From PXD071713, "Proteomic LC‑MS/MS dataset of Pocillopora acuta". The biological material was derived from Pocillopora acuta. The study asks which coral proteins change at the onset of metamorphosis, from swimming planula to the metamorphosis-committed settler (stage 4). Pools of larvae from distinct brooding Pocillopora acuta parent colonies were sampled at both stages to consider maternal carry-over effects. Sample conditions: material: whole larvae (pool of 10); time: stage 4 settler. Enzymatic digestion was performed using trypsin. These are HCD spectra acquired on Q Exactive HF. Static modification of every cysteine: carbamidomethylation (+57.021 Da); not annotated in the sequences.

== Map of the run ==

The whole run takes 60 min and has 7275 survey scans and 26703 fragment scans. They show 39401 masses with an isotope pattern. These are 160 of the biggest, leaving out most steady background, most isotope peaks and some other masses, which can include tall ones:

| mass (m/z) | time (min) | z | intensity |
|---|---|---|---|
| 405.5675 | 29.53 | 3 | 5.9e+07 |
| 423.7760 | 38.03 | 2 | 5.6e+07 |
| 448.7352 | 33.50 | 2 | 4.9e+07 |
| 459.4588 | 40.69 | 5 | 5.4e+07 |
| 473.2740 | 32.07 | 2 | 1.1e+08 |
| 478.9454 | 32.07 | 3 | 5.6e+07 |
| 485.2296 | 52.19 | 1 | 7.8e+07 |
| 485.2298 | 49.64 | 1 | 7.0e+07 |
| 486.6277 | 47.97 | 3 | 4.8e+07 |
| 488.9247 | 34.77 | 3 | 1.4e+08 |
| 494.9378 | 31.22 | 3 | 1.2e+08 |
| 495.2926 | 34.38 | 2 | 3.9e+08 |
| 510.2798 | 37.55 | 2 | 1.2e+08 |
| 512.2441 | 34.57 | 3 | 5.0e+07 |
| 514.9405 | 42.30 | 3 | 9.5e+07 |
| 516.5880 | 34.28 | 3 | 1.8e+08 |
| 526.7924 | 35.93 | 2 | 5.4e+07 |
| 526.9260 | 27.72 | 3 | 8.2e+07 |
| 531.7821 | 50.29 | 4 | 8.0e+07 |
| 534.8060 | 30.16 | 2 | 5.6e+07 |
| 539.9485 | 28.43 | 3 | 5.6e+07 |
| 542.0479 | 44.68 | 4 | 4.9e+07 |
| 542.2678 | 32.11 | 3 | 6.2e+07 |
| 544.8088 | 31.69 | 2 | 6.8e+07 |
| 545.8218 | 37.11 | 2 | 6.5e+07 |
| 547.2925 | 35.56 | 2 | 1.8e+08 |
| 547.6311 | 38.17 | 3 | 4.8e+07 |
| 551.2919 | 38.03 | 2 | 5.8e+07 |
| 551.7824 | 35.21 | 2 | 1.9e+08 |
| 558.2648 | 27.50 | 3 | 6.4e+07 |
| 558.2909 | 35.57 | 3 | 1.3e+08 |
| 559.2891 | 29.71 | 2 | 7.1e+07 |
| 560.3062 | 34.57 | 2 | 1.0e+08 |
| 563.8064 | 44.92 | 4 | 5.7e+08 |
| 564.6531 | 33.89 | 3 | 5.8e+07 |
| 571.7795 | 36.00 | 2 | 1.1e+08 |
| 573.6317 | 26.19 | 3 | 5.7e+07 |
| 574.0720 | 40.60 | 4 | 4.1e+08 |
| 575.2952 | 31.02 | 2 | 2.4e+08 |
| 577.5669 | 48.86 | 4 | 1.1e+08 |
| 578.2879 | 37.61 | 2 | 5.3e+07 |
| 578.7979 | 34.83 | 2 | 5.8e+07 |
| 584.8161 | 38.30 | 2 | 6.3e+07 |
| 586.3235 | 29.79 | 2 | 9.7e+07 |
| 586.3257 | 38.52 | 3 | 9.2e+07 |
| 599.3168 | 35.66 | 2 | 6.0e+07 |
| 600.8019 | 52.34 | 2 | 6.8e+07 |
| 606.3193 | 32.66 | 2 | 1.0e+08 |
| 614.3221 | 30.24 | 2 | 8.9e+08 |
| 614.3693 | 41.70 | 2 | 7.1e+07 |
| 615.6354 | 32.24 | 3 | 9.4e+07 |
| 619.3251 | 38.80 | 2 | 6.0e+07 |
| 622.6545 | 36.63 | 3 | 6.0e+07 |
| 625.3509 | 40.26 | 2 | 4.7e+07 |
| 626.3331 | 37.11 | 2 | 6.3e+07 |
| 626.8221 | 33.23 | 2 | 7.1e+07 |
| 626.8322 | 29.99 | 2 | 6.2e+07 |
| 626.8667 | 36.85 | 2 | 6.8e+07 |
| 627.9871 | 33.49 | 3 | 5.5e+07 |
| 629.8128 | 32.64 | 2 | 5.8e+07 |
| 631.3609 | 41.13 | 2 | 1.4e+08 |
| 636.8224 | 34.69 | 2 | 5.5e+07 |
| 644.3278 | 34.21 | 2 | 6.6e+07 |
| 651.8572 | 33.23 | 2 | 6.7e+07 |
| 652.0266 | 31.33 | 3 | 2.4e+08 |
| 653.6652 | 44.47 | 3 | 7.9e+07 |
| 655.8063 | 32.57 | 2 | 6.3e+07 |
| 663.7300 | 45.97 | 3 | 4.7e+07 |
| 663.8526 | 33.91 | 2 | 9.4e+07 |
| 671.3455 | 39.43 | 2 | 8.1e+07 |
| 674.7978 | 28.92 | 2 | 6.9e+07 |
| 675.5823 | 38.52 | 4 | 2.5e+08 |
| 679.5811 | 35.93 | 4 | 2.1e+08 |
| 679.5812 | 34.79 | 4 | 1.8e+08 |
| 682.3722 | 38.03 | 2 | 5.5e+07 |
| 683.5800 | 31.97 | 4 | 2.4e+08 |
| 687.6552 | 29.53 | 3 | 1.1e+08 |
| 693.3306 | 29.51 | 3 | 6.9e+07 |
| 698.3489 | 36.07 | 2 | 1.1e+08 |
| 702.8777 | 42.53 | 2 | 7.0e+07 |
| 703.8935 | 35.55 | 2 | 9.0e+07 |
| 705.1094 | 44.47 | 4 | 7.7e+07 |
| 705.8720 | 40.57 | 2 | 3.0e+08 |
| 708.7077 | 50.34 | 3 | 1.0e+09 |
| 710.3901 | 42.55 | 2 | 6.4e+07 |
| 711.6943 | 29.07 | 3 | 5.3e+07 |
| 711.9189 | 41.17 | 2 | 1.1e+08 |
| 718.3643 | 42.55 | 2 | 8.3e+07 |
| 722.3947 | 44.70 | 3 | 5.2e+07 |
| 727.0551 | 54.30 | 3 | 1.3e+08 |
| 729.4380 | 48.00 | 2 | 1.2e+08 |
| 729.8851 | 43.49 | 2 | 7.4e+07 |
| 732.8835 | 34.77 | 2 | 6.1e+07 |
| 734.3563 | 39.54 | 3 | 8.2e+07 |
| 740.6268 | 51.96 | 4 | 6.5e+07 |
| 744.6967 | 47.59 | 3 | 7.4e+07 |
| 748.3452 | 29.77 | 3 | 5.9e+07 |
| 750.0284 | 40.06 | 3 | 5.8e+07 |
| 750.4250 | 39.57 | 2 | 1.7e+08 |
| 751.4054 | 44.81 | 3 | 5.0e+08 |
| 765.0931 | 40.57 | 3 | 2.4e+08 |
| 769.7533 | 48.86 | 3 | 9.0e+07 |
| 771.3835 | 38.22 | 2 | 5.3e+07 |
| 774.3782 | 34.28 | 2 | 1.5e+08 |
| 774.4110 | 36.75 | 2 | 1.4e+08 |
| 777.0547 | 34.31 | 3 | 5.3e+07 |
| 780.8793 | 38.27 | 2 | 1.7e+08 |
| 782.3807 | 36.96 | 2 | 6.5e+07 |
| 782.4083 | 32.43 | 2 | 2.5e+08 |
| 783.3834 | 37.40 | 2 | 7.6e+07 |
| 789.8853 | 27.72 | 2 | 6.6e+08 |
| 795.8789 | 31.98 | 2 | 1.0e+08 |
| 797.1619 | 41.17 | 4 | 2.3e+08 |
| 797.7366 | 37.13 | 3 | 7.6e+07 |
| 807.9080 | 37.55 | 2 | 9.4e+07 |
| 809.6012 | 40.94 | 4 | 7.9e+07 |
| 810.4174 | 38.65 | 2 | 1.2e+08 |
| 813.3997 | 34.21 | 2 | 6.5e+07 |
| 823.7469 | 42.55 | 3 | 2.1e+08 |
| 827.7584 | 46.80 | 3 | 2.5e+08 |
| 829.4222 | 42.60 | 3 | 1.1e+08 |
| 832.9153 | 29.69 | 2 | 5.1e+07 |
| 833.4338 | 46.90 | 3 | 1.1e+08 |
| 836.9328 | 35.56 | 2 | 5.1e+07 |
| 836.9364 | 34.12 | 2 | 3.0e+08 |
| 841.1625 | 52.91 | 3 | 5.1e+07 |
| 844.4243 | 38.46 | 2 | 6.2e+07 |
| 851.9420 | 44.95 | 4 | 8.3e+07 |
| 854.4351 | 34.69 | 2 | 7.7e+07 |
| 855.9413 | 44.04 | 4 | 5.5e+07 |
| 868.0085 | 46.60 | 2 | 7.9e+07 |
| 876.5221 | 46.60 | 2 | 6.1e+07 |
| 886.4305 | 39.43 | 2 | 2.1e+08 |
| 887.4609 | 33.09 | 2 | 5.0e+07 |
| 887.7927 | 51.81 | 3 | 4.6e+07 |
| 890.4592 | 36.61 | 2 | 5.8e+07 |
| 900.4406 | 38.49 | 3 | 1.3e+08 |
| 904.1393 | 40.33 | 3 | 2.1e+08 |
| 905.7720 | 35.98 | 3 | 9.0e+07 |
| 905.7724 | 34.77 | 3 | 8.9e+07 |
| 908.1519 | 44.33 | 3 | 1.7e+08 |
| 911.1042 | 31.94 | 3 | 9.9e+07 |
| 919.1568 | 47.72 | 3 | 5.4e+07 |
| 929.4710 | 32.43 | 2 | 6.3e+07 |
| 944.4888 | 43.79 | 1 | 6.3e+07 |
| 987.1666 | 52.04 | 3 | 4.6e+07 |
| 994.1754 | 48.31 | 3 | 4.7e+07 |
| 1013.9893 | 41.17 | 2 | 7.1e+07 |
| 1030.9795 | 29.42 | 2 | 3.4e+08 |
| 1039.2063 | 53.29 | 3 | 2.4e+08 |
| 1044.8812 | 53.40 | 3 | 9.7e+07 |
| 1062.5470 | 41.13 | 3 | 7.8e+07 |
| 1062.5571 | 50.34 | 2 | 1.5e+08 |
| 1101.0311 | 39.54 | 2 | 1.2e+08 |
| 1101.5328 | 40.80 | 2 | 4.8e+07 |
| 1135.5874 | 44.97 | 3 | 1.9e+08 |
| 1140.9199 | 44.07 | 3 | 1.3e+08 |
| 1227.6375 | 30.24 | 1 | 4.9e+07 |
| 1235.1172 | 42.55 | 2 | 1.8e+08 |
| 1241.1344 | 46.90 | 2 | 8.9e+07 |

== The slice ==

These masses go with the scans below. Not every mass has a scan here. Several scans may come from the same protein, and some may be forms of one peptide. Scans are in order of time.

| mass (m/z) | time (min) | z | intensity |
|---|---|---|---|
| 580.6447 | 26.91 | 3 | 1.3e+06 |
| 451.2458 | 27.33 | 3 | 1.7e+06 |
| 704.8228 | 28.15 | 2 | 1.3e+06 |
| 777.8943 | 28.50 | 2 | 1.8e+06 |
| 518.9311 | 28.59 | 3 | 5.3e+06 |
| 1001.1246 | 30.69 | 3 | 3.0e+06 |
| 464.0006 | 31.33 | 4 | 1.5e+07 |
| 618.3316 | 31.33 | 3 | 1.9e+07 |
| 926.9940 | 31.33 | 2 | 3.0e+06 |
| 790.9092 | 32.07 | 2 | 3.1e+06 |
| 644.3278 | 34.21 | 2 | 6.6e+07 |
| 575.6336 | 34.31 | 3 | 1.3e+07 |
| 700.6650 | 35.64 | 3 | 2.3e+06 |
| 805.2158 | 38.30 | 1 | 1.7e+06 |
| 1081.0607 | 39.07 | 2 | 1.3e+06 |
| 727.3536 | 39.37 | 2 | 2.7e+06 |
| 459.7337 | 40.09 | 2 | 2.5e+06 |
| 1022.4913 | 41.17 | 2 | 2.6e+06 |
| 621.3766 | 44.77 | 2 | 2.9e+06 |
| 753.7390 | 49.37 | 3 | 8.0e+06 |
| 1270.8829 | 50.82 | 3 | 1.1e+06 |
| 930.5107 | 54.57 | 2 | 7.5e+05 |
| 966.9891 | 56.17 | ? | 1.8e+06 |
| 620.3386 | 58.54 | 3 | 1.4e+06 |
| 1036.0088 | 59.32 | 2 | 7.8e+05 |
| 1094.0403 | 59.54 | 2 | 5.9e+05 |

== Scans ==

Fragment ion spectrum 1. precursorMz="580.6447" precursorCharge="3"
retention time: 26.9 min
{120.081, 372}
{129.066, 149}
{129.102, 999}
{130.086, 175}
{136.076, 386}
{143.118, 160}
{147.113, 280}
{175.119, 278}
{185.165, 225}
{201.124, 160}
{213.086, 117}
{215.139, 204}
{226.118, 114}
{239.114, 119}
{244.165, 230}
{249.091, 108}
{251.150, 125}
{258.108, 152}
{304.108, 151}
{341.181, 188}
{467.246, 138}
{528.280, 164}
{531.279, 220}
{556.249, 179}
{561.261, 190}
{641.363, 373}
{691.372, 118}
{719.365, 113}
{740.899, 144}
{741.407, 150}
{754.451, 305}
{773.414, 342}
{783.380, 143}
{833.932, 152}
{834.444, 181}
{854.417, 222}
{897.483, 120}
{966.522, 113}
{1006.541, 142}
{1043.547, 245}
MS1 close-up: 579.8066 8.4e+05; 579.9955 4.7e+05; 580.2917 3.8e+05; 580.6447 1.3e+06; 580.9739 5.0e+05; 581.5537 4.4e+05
Ions assigned: 147.113 -> y1 +K; 773.414 -> y7; 251.150 -> b2 +HL; 556.249 -> b5 +SAM[Oxidation]; 783.380 -> b8 +IGG; 854.417 -> b9 +A; 129.102 -> y1-H2O; 130.086 -> y1-NH3
Proposed peptide: HLSAM[Oxidation]IGGAIGENVQVK, probability 90%
From: Putative 2'-deoxynucleoside 5'-phosphate N-hydrolase 1 (pdam_00015751, A0A3M6T6Z8, Pocillopora damicornis)

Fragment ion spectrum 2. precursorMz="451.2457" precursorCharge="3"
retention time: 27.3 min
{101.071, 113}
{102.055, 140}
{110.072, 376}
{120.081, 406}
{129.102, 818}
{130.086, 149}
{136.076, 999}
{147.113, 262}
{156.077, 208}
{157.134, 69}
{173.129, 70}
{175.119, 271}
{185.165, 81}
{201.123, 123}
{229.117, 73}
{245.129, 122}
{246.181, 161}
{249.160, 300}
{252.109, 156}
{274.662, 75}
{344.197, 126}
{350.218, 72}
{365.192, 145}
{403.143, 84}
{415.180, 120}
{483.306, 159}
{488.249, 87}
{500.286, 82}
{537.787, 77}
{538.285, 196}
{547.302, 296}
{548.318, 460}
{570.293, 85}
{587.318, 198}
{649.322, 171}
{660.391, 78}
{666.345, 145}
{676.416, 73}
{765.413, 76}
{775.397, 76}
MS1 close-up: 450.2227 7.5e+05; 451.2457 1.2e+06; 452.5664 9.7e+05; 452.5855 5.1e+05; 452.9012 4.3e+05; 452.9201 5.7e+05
Ions assigned: 147.113 -> y1 +K; 246.181 -> y2 +V; 538.285 -> y4 +YE; 666.345 -> y5 +Q; 765.413 -> y6 +V; 488.249 -> b4; 587.318 -> b5 +V; 129.102 -> y1-H2O; 130.086 -> y1-NH3; 649.322 -> y5-NH3; 570.293 -> b5-NH3; 344.197 -> internal-PFV; 101.071 -> imm(Q); 102.055 -> imm(E); 120.081 -> imm(F); 136.076 -> imm(Y)
Proposed peptide: DKPFVVQYEVK, probability 99%
From: Calnexin (PMEA_00033131, A0AAU9W612, Pocillopora meandrina)

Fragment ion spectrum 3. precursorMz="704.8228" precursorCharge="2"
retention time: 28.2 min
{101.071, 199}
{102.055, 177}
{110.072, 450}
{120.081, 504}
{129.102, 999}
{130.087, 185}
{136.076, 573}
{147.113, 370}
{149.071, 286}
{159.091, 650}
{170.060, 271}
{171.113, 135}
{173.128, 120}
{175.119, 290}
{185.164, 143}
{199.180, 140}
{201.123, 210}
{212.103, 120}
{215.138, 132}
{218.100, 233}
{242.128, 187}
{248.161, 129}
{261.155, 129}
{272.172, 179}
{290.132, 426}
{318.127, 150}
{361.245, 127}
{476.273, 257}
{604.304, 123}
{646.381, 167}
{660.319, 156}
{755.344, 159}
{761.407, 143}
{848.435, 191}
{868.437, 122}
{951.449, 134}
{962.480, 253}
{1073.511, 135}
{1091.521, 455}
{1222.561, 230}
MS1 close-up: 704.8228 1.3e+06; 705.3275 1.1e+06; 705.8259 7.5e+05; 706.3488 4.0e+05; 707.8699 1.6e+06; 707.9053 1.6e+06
Ions assigned: 147.113 -> y1 +K; 248.161 -> y2 +T; 361.245 -> y3 +L; 476.273 -> y4 +D; 646.381 -> y6 +AV; 761.407 -> y7 +D; 848.435 -> y8 +S; 962.480 -> y9 +N; 1091.521 -> y10 +E; 1222.561 -> y11 +M; 318.127 -> b2 +WM; 129.102 -> y1-H2O; 130.087 -> y1-NH3; 1073.511 -> y10-H2O; 290.132 -> a2; 102.055 -> imm(E); 159.091 -> imm(W)
Proposed peptide: WMENSDAVDLTK, probability 99%
From: Uncharacterized protein (pdam_00016688, A0A3M6V6D2, Pocillopora damicornis)

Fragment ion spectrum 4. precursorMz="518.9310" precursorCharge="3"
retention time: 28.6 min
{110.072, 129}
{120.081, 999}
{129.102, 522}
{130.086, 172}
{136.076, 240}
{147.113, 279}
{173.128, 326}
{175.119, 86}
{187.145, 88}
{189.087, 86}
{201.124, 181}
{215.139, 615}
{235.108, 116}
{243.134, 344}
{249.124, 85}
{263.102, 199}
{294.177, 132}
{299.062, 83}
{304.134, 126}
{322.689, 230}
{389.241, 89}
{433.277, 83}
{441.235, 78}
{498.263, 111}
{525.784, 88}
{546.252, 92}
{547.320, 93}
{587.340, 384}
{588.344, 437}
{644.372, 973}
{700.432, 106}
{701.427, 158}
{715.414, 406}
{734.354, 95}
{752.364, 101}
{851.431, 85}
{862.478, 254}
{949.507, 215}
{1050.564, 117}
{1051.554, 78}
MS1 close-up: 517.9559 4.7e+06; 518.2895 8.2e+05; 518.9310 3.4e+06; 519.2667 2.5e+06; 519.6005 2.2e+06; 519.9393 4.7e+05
Ions assigned: 147.113 -> y1 +K; 433.277 -> y4 +TGK; 547.320 -> y5 +N; 644.372 -> y6 +P; 322.689 -> y6²⁺; 715.414 -> y7 +A; 862.478 -> y8 +F; 949.507 -> y9 +S; 1050.564 -> y10 +T; 525.784 -> y10²⁺; 243.134 -> b2 +LE; 129.102 -> y1-H2O; 130.086 -> y1-NH3; 215.139 -> a2; 189.087 -> internal-TS; 235.108 -> internal-SF; 263.102 -> internal-FD; 120.081 -> imm(F)
Proposed peptide: LEFDTSFAPNTGKK, probability 99%
From: Voltage-dependent anion-selective channel protein 2 (pdam_00020582, A0A3M6UUF3, Pocillopora damicornis)

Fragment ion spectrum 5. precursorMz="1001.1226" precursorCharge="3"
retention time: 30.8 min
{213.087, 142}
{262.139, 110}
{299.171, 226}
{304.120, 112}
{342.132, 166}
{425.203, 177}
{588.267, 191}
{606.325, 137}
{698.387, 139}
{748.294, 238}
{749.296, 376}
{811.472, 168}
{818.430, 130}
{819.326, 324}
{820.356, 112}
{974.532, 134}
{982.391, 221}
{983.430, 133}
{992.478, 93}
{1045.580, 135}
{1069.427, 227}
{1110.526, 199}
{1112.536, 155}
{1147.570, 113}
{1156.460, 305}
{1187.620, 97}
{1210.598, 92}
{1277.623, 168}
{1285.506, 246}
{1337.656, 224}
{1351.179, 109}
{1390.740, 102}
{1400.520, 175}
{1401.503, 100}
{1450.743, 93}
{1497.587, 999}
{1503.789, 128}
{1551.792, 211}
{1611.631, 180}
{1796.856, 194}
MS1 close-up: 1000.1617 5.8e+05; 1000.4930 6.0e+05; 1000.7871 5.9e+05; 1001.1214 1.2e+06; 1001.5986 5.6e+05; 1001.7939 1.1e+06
Ions assigned: 262.139 -> y2 +DK; 425.203 -> y3 +Y; 588.267 -> y4 +Y; 748.294 -> y5 +C; 819.326 -> y6 +A; 982.391 -> y7 +Y; 1069.427 -> y8 +S; 1156.460 -> y9 +S; 1285.506 -> y10 +E; 1400.520 -> y11 +D; 1497.587 -> y12 +P; 749.296 -> y12²⁺; 1611.631 -> y13 +N; 698.387 -> b6; 811.472 -> b7 +I; 974.532 -> b8 +Y; 1045.580 -> b9 +A; 1503.789 -> b14; 213.087 -> internal-PD; 342.132 -> internal-PDE
Proposed peptide: LKNNIDIYATTAANPDESSYACYYDK picked at isotope +1, probability 98%
From: Uncharacterized protein (pdam_00016688, A0A3M6V6D2, Pocillopora damicornis)

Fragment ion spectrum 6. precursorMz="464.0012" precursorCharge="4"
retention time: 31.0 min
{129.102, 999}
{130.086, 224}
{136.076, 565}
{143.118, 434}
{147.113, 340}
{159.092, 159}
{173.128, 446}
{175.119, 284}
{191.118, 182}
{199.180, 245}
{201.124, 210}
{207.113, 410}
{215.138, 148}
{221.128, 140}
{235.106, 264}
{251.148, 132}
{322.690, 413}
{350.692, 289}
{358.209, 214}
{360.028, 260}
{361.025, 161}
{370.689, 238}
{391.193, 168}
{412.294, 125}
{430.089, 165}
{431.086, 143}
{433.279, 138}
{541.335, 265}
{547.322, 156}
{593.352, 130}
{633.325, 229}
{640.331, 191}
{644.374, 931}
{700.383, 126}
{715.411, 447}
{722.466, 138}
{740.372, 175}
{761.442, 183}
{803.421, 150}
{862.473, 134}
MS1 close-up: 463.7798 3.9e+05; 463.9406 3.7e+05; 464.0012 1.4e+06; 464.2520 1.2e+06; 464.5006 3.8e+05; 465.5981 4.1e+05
Compared with scan 4, the neutral mass is about 298.20 Da heavier. The peaks in common include that scan's y1, y4, y5, y6, y6²⁺, y7 and y8. Shifted by that mass: scan 4's b2 to 541.335 (b5 here).
Ions assigned: 147.113 -> y1 +K; 433.279 -> y4 +TGK; 547.322 -> y5 +N; 644.374 -> y6 +P; 322.690 -> y6²⁺; 715.411 -> y7 +A; 358.209 -> y7²⁺; 862.473 -> y8 +F; 412.294 -> b4; 541.335 -> b5 +E; 803.421 -> b7 +FD; 129.102 -> y1-H2O; 130.086 -> y1-NH3; 143.118 -> a2
Proposed peptide: GLKLEFDTSFAPNTGKK, probability 99%
From: Voltage-dependent anion-selective channel protein 2 (pdam_00020582, A0A3M6UUF3, Pocillopora damicornis)

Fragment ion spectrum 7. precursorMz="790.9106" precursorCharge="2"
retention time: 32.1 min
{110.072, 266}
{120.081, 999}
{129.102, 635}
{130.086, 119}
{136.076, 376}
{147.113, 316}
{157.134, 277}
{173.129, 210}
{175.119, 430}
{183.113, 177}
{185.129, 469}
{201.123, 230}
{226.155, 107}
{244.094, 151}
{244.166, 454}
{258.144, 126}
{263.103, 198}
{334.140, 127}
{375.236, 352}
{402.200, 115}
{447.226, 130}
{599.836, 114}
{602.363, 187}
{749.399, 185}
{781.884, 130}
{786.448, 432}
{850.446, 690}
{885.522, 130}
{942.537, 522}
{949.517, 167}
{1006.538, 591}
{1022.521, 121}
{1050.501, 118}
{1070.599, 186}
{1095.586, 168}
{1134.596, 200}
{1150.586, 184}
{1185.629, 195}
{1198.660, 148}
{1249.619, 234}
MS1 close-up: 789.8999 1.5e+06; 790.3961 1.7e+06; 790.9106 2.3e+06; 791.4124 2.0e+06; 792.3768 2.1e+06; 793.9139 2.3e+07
Ions assigned: 175.119 -> y1 +R; 375.236 -> y3 +TV; 602.363 -> y5 +NI; 749.399 -> y6 +M[Oxidation]; 850.446 -> y7 +T; 949.517 -> y8 +V; 1006.538 -> y9 +G; 1134.596 -> y10 +Q; 1249.619 -> y11 +D; 185.129 -> b2 +LA; 447.226 -> b4 +FD; 786.448 -> y7-CH4SO; 885.522 -> y8-CH4SO; 942.537 -> y9-CH4SO; 1070.599 -> y10-CH4SO; 1185.629 -> y11-CH4SO; 157.134 -> a2; 173.129 -> internal-VT-CO; 183.113 -> internal-VT-H2O; 201.123 -> internal-VT; 244.094 -> internal-DQ; 258.144 -> internal-GVT; 263.103 -> internal-FD; 334.140 -> internal-AFD; 120.081 -> imm(F)
Proposed peptide: LAFDQGVTM[Oxidation]NITVR, probability 99%
From: Coatomer subunit gamma (PMEA_00027242, A0AAU9XRG4, Pocillopora meandrina)

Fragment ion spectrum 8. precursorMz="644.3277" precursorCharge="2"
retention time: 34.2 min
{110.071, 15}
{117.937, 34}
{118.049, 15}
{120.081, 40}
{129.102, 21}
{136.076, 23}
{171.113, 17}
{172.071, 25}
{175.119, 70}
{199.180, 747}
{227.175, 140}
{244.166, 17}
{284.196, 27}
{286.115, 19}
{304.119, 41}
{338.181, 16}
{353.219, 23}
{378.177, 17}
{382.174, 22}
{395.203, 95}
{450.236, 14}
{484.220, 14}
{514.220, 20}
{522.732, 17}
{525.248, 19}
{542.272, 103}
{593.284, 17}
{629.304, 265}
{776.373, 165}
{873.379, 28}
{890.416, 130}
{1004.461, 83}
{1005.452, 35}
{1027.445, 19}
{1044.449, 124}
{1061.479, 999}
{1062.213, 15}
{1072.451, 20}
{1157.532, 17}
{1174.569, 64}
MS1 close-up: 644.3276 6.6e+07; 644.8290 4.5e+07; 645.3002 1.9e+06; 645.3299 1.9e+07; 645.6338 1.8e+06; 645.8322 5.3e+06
Ions assigned: 175.119 -> y1 +R; 338.181 -> y2 +Y; 395.203 -> y3 +G; 542.272 -> y4 +F; 629.304 -> y5 +S; 776.373 -> y6 +F; 890.416 -> y7 +N; 1004.461 -> y8 +N; 1061.479 -> y9 +G; 1174.569 -> y10 +I; 227.175 -> b2 +LI; 284.196 -> b3 +G; 378.177 -> y3-NH3; 525.248 -> y4-NH3; 1044.449 -> y9-NH3; 522.732 -> y9-NH3²⁺; 1157.532 -> y10-NH3; 199.180 -> a2; 171.113 -> internal-IG; 172.071 -> internal-GN; 286.115 -> internal-GNN; 382.174 -> internal-FSF; 120.081 -> imm(F); 136.076 -> imm(Y)
Proposed peptide: LIGNNFSFGYR, probability 99%
From: Voltage-dependent anion-selective channel protein 2 (pdam_00020582, A0A3M6UUF3, Pocillopora damicornis)

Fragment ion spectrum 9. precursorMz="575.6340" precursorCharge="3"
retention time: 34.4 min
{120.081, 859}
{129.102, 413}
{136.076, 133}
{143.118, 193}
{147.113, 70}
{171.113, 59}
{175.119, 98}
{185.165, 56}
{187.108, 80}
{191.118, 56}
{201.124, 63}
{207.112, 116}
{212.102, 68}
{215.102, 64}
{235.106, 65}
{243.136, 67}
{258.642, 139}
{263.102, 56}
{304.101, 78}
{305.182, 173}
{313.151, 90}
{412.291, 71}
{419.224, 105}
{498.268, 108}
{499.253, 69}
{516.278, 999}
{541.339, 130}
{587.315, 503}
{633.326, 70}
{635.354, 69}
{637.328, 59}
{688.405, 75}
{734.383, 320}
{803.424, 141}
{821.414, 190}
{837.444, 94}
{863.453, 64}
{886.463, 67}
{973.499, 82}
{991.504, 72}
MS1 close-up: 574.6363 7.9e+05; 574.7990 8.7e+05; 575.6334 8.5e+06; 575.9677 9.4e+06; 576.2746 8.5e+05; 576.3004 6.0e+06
Relative to scan 6, this peptide measures about 128.10 Da lighter. Shared peaks include scan 6's b4, b5, b7 and y1. Shifted by that mass, divided by the ion's charge: that scan's y4 to 305.182 (y3 here), y5 to 419.224 (y4 here), y6 to 516.278 (y5 here), y6²⁺ to 258.642 (y5²⁺ here), y7 to 587.315 (y6 here).
Ions assigned: 147.113 -> y1 +K; 305.182 -> y3 +TG; 419.224 -> y4 +N; 516.278 -> y5 +P; 258.642 -> y5²⁺; 587.315 -> y6 +A; 734.383 -> y7 +F; 821.414 -> y8 +S; 171.113 -> b2 +GL; 412.291 -> b4 +KL; 541.339 -> b5 +E; 688.405 -> b6 +F; 803.424 -> b7 +D; 991.504 -> b9 +TS; 129.102 -> y1-H2O; 187.108 -> y2-NH3; 498.268 -> y5-H2O; 499.253 -> y5-NH3; 886.463 -> b8-H2O; 973.499 -> b9-H2O; 143.118 -> a2; 207.112 -> internal-SF-CO; 212.102 -> internal-PN; 235.106 -> internal-SF; 243.136 -> internal-LE; 263.102 -> internal-FD; 313.151 -> internal-PNT; 120.081 -> imm(F)
Proposed peptide: GLKLEFDTSFAPNTGK, probability 99%
From: Voltage-dependent anion-selective channel protein 2 (pdam_00020582, A0A3M6UUF3, Pocillopora damicornis)

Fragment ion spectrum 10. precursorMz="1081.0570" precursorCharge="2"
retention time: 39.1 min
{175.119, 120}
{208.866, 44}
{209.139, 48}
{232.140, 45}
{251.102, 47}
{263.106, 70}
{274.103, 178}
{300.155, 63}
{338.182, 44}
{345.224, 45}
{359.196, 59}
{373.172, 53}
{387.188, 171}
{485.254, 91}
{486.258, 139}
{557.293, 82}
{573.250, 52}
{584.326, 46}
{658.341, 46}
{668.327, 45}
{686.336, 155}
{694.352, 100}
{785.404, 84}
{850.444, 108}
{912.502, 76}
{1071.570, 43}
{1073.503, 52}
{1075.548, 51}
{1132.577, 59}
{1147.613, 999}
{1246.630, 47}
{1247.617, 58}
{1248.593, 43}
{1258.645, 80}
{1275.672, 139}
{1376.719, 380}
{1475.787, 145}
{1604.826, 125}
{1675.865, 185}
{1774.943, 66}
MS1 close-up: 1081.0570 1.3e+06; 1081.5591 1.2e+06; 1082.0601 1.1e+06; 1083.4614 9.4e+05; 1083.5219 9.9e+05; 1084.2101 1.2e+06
Ions assigned: 175.119 -> y1 +R; 232.140 -> y2 +G; 345.224 -> y3 +I; 694.352 -> y6 +GYE; 850.444 -> y8 +GV; 1147.613 -> y11 +PSL; 1275.672 -> y12 +Q; 1376.719 -> y13 +T; 1475.787 -> y14 +V; 1604.826 -> y15 +E; 1675.865 -> y16 +A; 1774.943 -> y17 +V; 274.103 -> b3 +SDA; 387.188 -> b4 +I; 486.258 -> b5 +V; 557.293 -> b6 +A; 686.336 -> b7 +E; 785.404 -> b8 +V; 1258.645 -> y12-NH3; 668.327 -> b7-H2O; 658.341 -> a7; 300.155 -> internal-DAI
Proposed peptide: SDAIVAEVTQPSLGVGYEIGR, probability 70% or SDALVAEVTQPSLGVGYEIGR, probability 25%
From: Putative 2'-deoxynucleoside 5'-phosphate N-hydrolase 1 (pdam_00015751, A0A3M6T6Z8, Pocillopora damicornis)

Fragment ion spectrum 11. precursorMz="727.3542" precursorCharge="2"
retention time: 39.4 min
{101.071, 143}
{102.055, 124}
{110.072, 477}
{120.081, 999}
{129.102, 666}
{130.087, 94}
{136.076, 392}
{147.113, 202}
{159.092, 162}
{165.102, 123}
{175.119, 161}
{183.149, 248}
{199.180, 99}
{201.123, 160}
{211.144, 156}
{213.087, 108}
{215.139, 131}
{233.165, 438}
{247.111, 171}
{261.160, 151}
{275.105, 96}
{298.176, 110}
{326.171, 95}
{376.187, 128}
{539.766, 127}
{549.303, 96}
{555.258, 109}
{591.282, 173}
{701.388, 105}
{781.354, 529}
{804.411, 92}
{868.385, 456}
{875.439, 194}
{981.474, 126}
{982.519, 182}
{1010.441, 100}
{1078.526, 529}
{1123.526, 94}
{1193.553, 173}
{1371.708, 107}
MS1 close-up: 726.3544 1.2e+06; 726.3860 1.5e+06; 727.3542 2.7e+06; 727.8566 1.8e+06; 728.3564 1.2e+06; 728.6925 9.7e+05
Ions assigned: 147.113 -> y1 +K; 555.258 -> y4 +CFT; 781.354 -> y6 +PE; 868.385 -> y7 +S; 981.474 -> y8 +L; 1078.526 -> y9 +P; 539.766 -> y9²⁺; 1193.553 -> y10 +D; 261.160 -> b2 +IF; 376.187 -> b3 +D; 129.102 -> y1-H2O; 130.087 -> y1-NH3; 233.165 -> a2; 183.149 -> internal-PL-CO; 201.123 -> internal-LS; 211.144 -> internal-PL; 213.087 -> internal-DP; 298.176 -> internal-PLS; 326.171 -> internal-DPL; 102.055 -> imm(E); 120.081 -> imm(F)
Proposed peptide: IFDPLSPECFTK, probability 99%
From: MACPF domain-containing protein (pdam_00023929, A0A3M6TR58, Pocillopora damicornis)

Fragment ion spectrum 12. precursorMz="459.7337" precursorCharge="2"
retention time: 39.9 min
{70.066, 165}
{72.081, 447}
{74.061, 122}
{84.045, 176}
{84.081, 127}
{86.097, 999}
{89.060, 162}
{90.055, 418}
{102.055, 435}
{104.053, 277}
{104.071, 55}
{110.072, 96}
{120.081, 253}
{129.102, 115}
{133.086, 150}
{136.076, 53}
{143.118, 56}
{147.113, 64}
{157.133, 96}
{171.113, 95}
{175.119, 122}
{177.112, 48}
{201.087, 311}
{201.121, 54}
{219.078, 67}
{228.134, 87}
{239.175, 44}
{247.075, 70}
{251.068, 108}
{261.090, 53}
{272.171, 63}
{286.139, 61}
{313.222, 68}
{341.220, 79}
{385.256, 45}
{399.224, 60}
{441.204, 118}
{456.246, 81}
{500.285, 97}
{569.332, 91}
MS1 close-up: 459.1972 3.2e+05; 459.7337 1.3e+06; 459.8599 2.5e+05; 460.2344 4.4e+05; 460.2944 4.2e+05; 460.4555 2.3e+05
Ions assigned: 90.055 -> y1 +A; 171.113 -> b2 +IG; 341.220 -> b4 +LG; 569.332 -> b6 +LD; 201.087 -> y2-H2O; 143.118 -> a2; 313.222 -> a4; 228.134 -> internal-GLG; 286.139 -> internal-GLD; 399.224 -> internal-LGLD; 84.045 -> imm(E-H2O); 86.097 -> imm(L/I); 102.055 -> imm(E); 104.053 -> imm(M)
Proposed peptide: IGLGLDMEA, probability 98%
From: Voltage-dependent anion-selective channel protein 2 (pdam_00020582, A0A3M6UUF3, Pocillopora damicornis)

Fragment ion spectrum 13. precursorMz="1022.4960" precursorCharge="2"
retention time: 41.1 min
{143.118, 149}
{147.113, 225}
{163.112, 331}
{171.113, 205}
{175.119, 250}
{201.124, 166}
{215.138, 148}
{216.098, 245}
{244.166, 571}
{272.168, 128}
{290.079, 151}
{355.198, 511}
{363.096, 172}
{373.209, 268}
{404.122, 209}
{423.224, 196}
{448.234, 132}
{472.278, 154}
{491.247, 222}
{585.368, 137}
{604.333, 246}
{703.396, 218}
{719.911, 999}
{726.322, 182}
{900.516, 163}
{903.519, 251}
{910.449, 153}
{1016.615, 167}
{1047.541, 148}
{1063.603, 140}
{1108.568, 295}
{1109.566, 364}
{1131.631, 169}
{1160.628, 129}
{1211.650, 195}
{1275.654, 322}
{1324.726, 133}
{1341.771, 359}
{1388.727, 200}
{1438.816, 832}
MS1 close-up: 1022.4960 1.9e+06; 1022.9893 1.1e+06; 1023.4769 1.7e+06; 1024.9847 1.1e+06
Ions assigned: no assignments
Proposed peptide: unidentified
Some peaks fit a peptide that may have been co-isolated: SM[Oxidation]EYMIDLM[Oxidation]SDIIVEPK [z=2] - 147.113 -> y1; 244.166 -> y2; 373.209 -> y3; 472.278 -> y4; 1047.541 -> y9; 1160.628 -> y10; 1275.654 -> y11; 1388.727 -> y12

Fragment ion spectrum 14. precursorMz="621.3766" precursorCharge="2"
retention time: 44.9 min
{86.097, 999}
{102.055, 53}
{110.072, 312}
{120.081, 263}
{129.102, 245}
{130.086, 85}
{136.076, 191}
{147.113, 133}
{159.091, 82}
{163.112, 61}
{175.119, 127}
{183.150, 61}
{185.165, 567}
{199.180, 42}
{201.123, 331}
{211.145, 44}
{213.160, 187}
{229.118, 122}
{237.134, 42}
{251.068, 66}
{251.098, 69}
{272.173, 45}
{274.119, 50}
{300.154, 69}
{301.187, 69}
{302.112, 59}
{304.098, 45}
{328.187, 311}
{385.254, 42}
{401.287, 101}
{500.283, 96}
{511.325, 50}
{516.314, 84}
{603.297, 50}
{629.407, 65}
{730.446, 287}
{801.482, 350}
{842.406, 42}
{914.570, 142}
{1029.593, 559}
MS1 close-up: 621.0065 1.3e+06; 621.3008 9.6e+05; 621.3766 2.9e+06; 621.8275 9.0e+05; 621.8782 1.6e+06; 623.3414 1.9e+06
Ions assigned: 175.119 -> y1 +R; 401.287 -> y3 +IL; 516.314 -> y4 +D; 730.446 -> y6 +TI; 801.482 -> y7 +A; 914.570 -> y8 +L; 1029.593 -> y9 +D; 213.160 -> b2 +LV; 328.187 -> b3 +D; 185.165 -> a2; 201.123 -> internal-DL-CO; 229.118 -> internal-DL; 300.154 -> internal-DLA; 86.097 -> imm(L/I)
Proposed peptide: LVDLATIDILR, probability 99%
From: WSC domain-containing protein (pdam_00011244, A0A3M6U6V8, Pocillopora damicornis)

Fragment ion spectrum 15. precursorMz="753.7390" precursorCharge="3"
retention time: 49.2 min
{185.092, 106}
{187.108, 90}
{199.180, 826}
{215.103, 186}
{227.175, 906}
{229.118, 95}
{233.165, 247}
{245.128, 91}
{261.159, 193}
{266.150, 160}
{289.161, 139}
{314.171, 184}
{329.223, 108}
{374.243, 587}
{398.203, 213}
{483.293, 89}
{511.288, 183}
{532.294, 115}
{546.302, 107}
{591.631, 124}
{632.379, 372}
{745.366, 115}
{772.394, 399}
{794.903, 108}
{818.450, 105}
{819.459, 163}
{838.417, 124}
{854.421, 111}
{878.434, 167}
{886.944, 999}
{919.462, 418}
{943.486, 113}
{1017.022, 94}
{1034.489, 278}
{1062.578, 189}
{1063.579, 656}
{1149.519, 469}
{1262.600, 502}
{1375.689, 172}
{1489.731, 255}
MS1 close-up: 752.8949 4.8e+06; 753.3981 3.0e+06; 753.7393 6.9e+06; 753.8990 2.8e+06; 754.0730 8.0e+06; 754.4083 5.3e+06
Ions assigned: 289.161 -> y2 +NR; 546.302 -> y4 +KE; 772.394 -> y6 +PE; 919.462 -> y7 +F; 1034.489 -> y8 +D; 1149.519 -> y9 +D; 1262.600 -> y10 +L; 1375.689 -> y11 +L; 1489.731 -> y12 +N; 745.366 -> y12²⁺; 794.903 -> y13²⁺ +V; 838.417 -> y14²⁺ +S; 886.944 -> y15²⁺ +P; 943.486 -> y16²⁺ +L; 1017.022 -> y17²⁺ +F; 227.175 -> b2 +II; 374.243 -> b3 +F; 878.434 -> y15-NH3²⁺; 199.180 -> a2; 185.092 -> internal-PS; 187.108 -> internal-SV; 229.118 -> internal-LD; 233.165 -> internal-IF-CO; 245.128 -> internal-FP; 261.159 -> internal-IF; 398.203 -> internal-PSVN; 511.288 -> internal-PSVNL
Proposed peptide: IIFLPSVNLLDDFPEKENR, probability 99%
From: MACPF domain-containing protein (pdam_00023929, A0A3M6TR58, Pocillopora damicornis)
Looks chimeric with: VDVEPFWPGLFAK [z=2] - 215.103 -> b2; 314.171 -> b3; 632.379 -> y6; 818.450 -> y7; 1062.578 -> y9

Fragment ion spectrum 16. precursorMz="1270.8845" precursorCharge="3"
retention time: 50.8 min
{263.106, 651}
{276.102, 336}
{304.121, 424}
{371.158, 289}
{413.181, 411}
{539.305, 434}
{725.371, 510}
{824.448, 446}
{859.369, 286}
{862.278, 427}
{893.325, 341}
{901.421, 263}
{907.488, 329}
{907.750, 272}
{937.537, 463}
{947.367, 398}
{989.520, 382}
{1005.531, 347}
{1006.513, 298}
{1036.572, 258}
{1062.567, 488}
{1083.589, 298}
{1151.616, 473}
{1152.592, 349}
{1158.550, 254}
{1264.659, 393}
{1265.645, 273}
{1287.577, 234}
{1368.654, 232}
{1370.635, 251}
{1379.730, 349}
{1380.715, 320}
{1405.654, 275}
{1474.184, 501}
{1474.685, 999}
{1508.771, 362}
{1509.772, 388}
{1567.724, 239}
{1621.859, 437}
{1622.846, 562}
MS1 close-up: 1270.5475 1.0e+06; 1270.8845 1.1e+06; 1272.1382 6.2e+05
Ions assigned: 539.305 -> y4; 725.371 -> y6 +AD; 824.448 -> y7 +V; 937.537 -> y8 +L; 1151.616 -> y10 +DV; 1379.730 -> y12 +DI; 1508.771 -> y13 +E; 1621.859 -> y14 +L; 1474.184 -> y25²⁺; 862.278 -> b8; 1474.685 -> y25²⁺ 13C; 1509.772 -> y13 13C
Proposed peptide: DCDPSTGEPDEEGYEDEYVLEDIDVLVADHVQR picked at isotope +2, probability 90%
From: Coatomer subunit gamma (PMEA_00027242, A0AAU9XRG4, Pocillopora meandrina)

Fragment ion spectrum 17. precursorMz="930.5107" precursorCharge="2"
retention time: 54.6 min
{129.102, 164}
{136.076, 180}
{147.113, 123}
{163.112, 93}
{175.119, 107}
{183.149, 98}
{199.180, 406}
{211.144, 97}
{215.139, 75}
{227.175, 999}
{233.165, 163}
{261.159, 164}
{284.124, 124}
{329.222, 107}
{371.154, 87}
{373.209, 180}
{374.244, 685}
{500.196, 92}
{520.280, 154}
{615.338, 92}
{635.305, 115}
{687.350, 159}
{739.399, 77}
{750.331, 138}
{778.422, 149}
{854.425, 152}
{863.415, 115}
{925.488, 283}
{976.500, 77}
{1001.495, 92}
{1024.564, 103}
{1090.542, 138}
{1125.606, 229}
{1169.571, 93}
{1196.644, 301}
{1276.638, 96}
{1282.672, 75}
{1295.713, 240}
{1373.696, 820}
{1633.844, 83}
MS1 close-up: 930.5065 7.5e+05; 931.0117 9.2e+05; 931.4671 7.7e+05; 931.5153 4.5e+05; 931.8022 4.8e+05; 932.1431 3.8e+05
Against scan 15, this peptide measures about 399.19 Da lighter. Shared peaks include scan 15's b2 and b3. Moved by the same mass: that scan's y4 to 147.113 (y1 here), y6 to 373.209 (y3 here), y7 to 520.280 (y4 here), y8 to 635.305 (y5 here), y9 to 750.331 (y6 here).
Ions assigned: 147.113 -> y1 +K; 373.209 -> y3 +PE; 520.280 -> y4 +F; 635.305 -> y5 +D; 750.331 -> y6 +D; 863.415 -> y7 +L; 976.500 -> y8 +L; 1090.542 -> y9 +N; 1276.638 -> y11 +SV; 1373.696 -> y12 +P; 687.350 -> y12²⁺; 1633.844 -> y14 +FL; 227.175 -> b2 +II; 374.244 -> b3 +F; 129.102 -> y1-H2O; 199.180 -> a2; 183.149 -> internal-LP-CO; 211.144 -> internal-LP; 233.165 -> internal-IF-CO; 261.159 -> internal-IF
Proposed peptide: IIFLPSVNLLDDFPEK, probability 99%
From: MACPF domain-containing protein (pdam_00023929, A0A3M6TR58, Pocillopora damicornis)

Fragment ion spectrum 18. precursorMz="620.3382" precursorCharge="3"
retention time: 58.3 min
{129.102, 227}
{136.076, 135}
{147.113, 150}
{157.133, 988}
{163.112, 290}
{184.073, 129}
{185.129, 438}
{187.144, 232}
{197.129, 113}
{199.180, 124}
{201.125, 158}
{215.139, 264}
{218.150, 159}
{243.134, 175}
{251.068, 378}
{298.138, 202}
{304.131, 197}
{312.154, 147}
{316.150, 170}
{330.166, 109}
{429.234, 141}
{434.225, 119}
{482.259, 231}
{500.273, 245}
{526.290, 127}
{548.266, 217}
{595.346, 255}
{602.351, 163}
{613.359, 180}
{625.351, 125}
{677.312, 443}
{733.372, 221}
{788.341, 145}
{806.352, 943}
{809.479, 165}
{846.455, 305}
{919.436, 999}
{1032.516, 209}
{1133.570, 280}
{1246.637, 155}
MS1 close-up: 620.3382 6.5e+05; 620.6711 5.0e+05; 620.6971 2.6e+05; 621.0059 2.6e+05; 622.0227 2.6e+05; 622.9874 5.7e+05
Ions assigned: 147.113 -> y1 +K; 218.150 -> y2 +A; 434.225 -> y4 +SE; 548.266 -> y5 +N; 677.312 -> y6 +E; 806.352 -> y7 +E; 919.436 -> y8 +I; 1032.516 -> y9 +I; 1133.570 -> y10 +T; 185.129 -> b2 +AI; 500.273 -> b5 +VDT; 613.359 -> b6 +I; 129.102 -> y1-H2O; 201.125 -> y2-NH3; 330.166 -> y3-NH3; 788.341 -> y7-H2O; 482.259 -> b5-H2O; 595.346 -> b6-H2O; 809.479 -> b8-H2O; 157.133 -> a2; 187.144 -> internal-TI-CO; 197.129 -> internal-TI-H2O; 215.139 -> internal-TI; 243.134 -> internal-IE; 298.138 -> internal-VDT-H2O; 316.150 -> internal-VDT; 429.234 -> internal-IVDT
Proposed peptide: AIVDTIITIIEENSEAK, probability 99%
From: Coatomer subunit gamma (PMEA_00027242, A0AAU9XRG4, Pocillopora meandrina)

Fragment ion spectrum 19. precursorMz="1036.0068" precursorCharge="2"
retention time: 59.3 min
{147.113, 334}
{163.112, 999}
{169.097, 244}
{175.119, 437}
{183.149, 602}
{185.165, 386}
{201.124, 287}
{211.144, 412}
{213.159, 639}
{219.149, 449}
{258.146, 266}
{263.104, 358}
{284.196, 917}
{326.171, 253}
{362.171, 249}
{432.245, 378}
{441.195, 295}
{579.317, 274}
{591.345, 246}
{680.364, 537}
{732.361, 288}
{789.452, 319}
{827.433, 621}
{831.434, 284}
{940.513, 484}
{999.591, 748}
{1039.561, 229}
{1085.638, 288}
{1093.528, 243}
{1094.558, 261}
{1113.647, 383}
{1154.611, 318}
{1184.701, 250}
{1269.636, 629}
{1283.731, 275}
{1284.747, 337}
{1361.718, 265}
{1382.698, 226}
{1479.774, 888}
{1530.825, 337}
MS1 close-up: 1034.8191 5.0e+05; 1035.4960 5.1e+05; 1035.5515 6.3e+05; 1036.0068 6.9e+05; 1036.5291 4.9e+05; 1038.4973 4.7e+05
Ions assigned: 147.113 -> y1 +K; 432.245 -> y4 +GVE; 579.317 -> y5 +F; 680.364 -> y6 +T; 827.433 -> y7 +F; 940.513 -> y8 +L; 1154.611 -> y10 +DV; 1269.636 -> y11 +D; 1479.774 -> y13 +PL; 362.171 -> b3 +VFD; 258.146 -> y2-H2O; 219.149 -> a2; 326.171 -> internal-PLD; 441.195 -> internal-PLDD
Proposed peptide: VFDDNPLDDVLFTFGVEK picked at isotope +1, probability 95%
From: WSC domain-containing protein (pdam_00011244, A0A3M6U6V8, Pocillopora damicornis)

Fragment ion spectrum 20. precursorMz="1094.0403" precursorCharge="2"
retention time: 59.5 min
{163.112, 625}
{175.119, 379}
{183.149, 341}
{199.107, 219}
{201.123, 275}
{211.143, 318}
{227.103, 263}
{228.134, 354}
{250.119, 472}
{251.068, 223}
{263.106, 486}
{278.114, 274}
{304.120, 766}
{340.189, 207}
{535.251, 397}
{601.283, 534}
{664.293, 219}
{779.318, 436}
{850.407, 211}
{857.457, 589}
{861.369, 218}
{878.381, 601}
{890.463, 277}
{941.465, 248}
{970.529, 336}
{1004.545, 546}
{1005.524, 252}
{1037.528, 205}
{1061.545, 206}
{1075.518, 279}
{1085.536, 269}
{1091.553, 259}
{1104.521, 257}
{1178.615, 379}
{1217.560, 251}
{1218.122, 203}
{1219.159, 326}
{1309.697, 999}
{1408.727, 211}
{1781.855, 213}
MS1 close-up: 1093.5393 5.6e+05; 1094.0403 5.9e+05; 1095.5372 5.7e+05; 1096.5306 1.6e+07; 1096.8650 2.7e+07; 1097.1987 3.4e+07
Ions assigned: 970.529 -> y8; 1309.697 -> y11 +PEI; 1781.855 -> y15; 278.114 -> b2 +NY; 535.251 -> b4 +KE; 664.293 -> b5 +E; 779.318 -> b6 +D; 878.381 -> b7 +V; 1217.560 -> b10 +PEI; 941.465 -> b15²⁺; 201.123 -> y2-H2O; 861.369 -> b7-NH3; 250.119 -> a2; 1085.536 -> precursor-NH3²⁺; 199.107 -> internal-PE-CO; 227.103 -> internal-PE; 340.189 -> internal-PEI
Proposed peptide: NYKEEDVPEILKEFFSSI, probability 90%
From: Putative 2'-deoxynucleoside 5'-phosphate N-hydrolase 1 (pdam_00015751, A0A3M6T6Z8, Pocillopora damicornis)

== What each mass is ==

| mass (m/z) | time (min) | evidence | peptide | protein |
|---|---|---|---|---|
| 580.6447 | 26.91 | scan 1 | HLSAM[Oxidation]IGGAIGENVQVK | Putative 2'-deoxynucleoside 5'-phosphate N-hydrolase 1 (A0A3M6T6Z8) |
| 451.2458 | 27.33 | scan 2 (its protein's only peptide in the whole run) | DKPFVVQYEVK | Calnexin (A0AAU9W612) (rests on one peptide) |
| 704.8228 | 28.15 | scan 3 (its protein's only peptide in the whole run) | WMENSDAVDLTK | Uncharacterized protein (A0A3M6V6D2) (rests on one peptide) |
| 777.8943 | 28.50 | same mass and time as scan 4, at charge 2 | LEFDTSFAPNTGKK | Voltage-dependent anion-selective channel protein 2 (A0A3M6UUF3) |
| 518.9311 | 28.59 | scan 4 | LEFDTSFAPNTGKK | Voltage-dependent anion-selective channel protein 2 (A0A3M6UUF3) |
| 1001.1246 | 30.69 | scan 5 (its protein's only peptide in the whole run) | LKNNIDIYATTAANPDESSYACYYDK picked at isotope +1 | Uncharacterized protein (A0A3M6V6D2) (rests on one peptide) |
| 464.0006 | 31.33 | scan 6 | GLKLEFDTSFAPNTGKK | Voltage-dependent anion-selective channel protein 2 (A0A3M6UUF3) |
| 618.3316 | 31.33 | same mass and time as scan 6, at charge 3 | GLKLEFDTSFAPNTGKK | Voltage-dependent anion-selective channel protein 2 (A0A3M6UUF3) |
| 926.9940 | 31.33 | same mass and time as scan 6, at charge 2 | GLKLEFDTSFAPNTGKK | Voltage-dependent anion-selective channel protein 2 (A0A3M6UUF3) |
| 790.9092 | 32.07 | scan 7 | LAFDQGVTM[Oxidation]NITVR | Coatomer subunit gamma (A0AAU9XRG4) |
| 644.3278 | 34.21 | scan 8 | LIGNNFSFGYR | Voltage-dependent anion-selective channel protein 2 (A0A3M6UUF3) |
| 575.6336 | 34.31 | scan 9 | GLKLEFDTSFAPNTGK | Voltage-dependent anion-selective channel protein 2 (A0A3M6UUF3) |
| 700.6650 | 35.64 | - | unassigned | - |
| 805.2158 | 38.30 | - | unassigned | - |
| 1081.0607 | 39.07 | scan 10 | SDAIVAEVTQPSLGVGYEIGR (I or L uncertain) | Putative 2'-deoxynucleoside 5'-phosphate N-hydrolase 1 (A0A3M6T6Z8) |
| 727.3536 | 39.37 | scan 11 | IFDPLSPECFTK | MACPF domain-containing protein (A0A3M6TR58) |
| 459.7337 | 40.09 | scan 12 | IGLGLDMEA | Voltage-dependent anion-selective channel protein 2 (A0A3M6UUF3) |
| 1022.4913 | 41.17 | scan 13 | unassigned | - |
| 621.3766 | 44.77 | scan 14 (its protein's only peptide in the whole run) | LVDLATIDILR | WSC domain-containing protein (A0A3M6U6V8) (rests on one peptide) |
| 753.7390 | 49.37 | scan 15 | IIFLPSVNLLDDFPEKENR | MACPF domain-containing protein (A0A3M6TR58) |
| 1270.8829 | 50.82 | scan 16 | DCDPSTGEPDEEGYEDEYVLEDIDVLVADHVQR picked at isotope +2 | Coatomer subunit gamma (A0AAU9XRG4) |
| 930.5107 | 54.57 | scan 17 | IIFLPSVNLLDDFPEK | MACPF domain-containing protein (A0A3M6TR58) |
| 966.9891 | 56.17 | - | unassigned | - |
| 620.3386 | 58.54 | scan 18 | AIVDTIITIIEENSEAK | Coatomer subunit gamma (A0AAU9XRG4) |
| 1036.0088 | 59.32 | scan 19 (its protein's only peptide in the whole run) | VFDDNPLDDVLFTFGVEK picked at isotope +1 | WSC domain-containing protein (A0A3M6U6V8) (rests on one peptide) |
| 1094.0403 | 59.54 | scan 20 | NYKEEDVPEILKEFFSSI | Putative 2'-deoxynucleoside 5'-phosphate N-hydrolase 1 (A0A3M6T6Z8) |

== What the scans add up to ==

- Scans 1, 10 and 20: 3 peptides of Putative 2'-deoxynucleoside 5'-phosphate N-hydrolase 1 (pdam_00015751, A0A3M6T6Z8, Pocillopora damicornis). These scans cover residues 70-90 and 109-143 of its 143 residues.
- Scans 3 and 5: 2 peptides of Uncharacterized protein (pdam_00016688, A0A3M6V6D2, Pocillopora damicornis). These scans cover residues 6-31 and 45-56 of its 154 residues.
- Scans 4, 6, 8, 9 and 12: 5 peptides of Voltage-dependent anion-selective channel protein 2 (pdam_00020582, A0A3M6UUF3, Pocillopora damicornis). These scans cover residues 94-110, 164-174 and 275-283 of its 283 residues.
- Scans 7, 16 and 18: 3 peptides of Coatomer subunit gamma (PMEA_00027242, A0AAU9XRG4, Pocillopora meandrina). These scans cover residues 417-433, 742-774 and 854-867 of its 882 residues.
- Scans 11, 15 and 17: 3 peptides of MACPF domain-containing protein (pdam_00023929, A0A3M6TR58, Pocillopora damicornis). These scans cover residues 32-62 of its 1127 residues.
- Scans 14 and 19: 2 peptides of WSC domain-containing protein (pdam_00011244, A0A3M6U6V8, Pocillopora damicornis). These scans cover residues 519-536 and 563-573 of its 712 residues.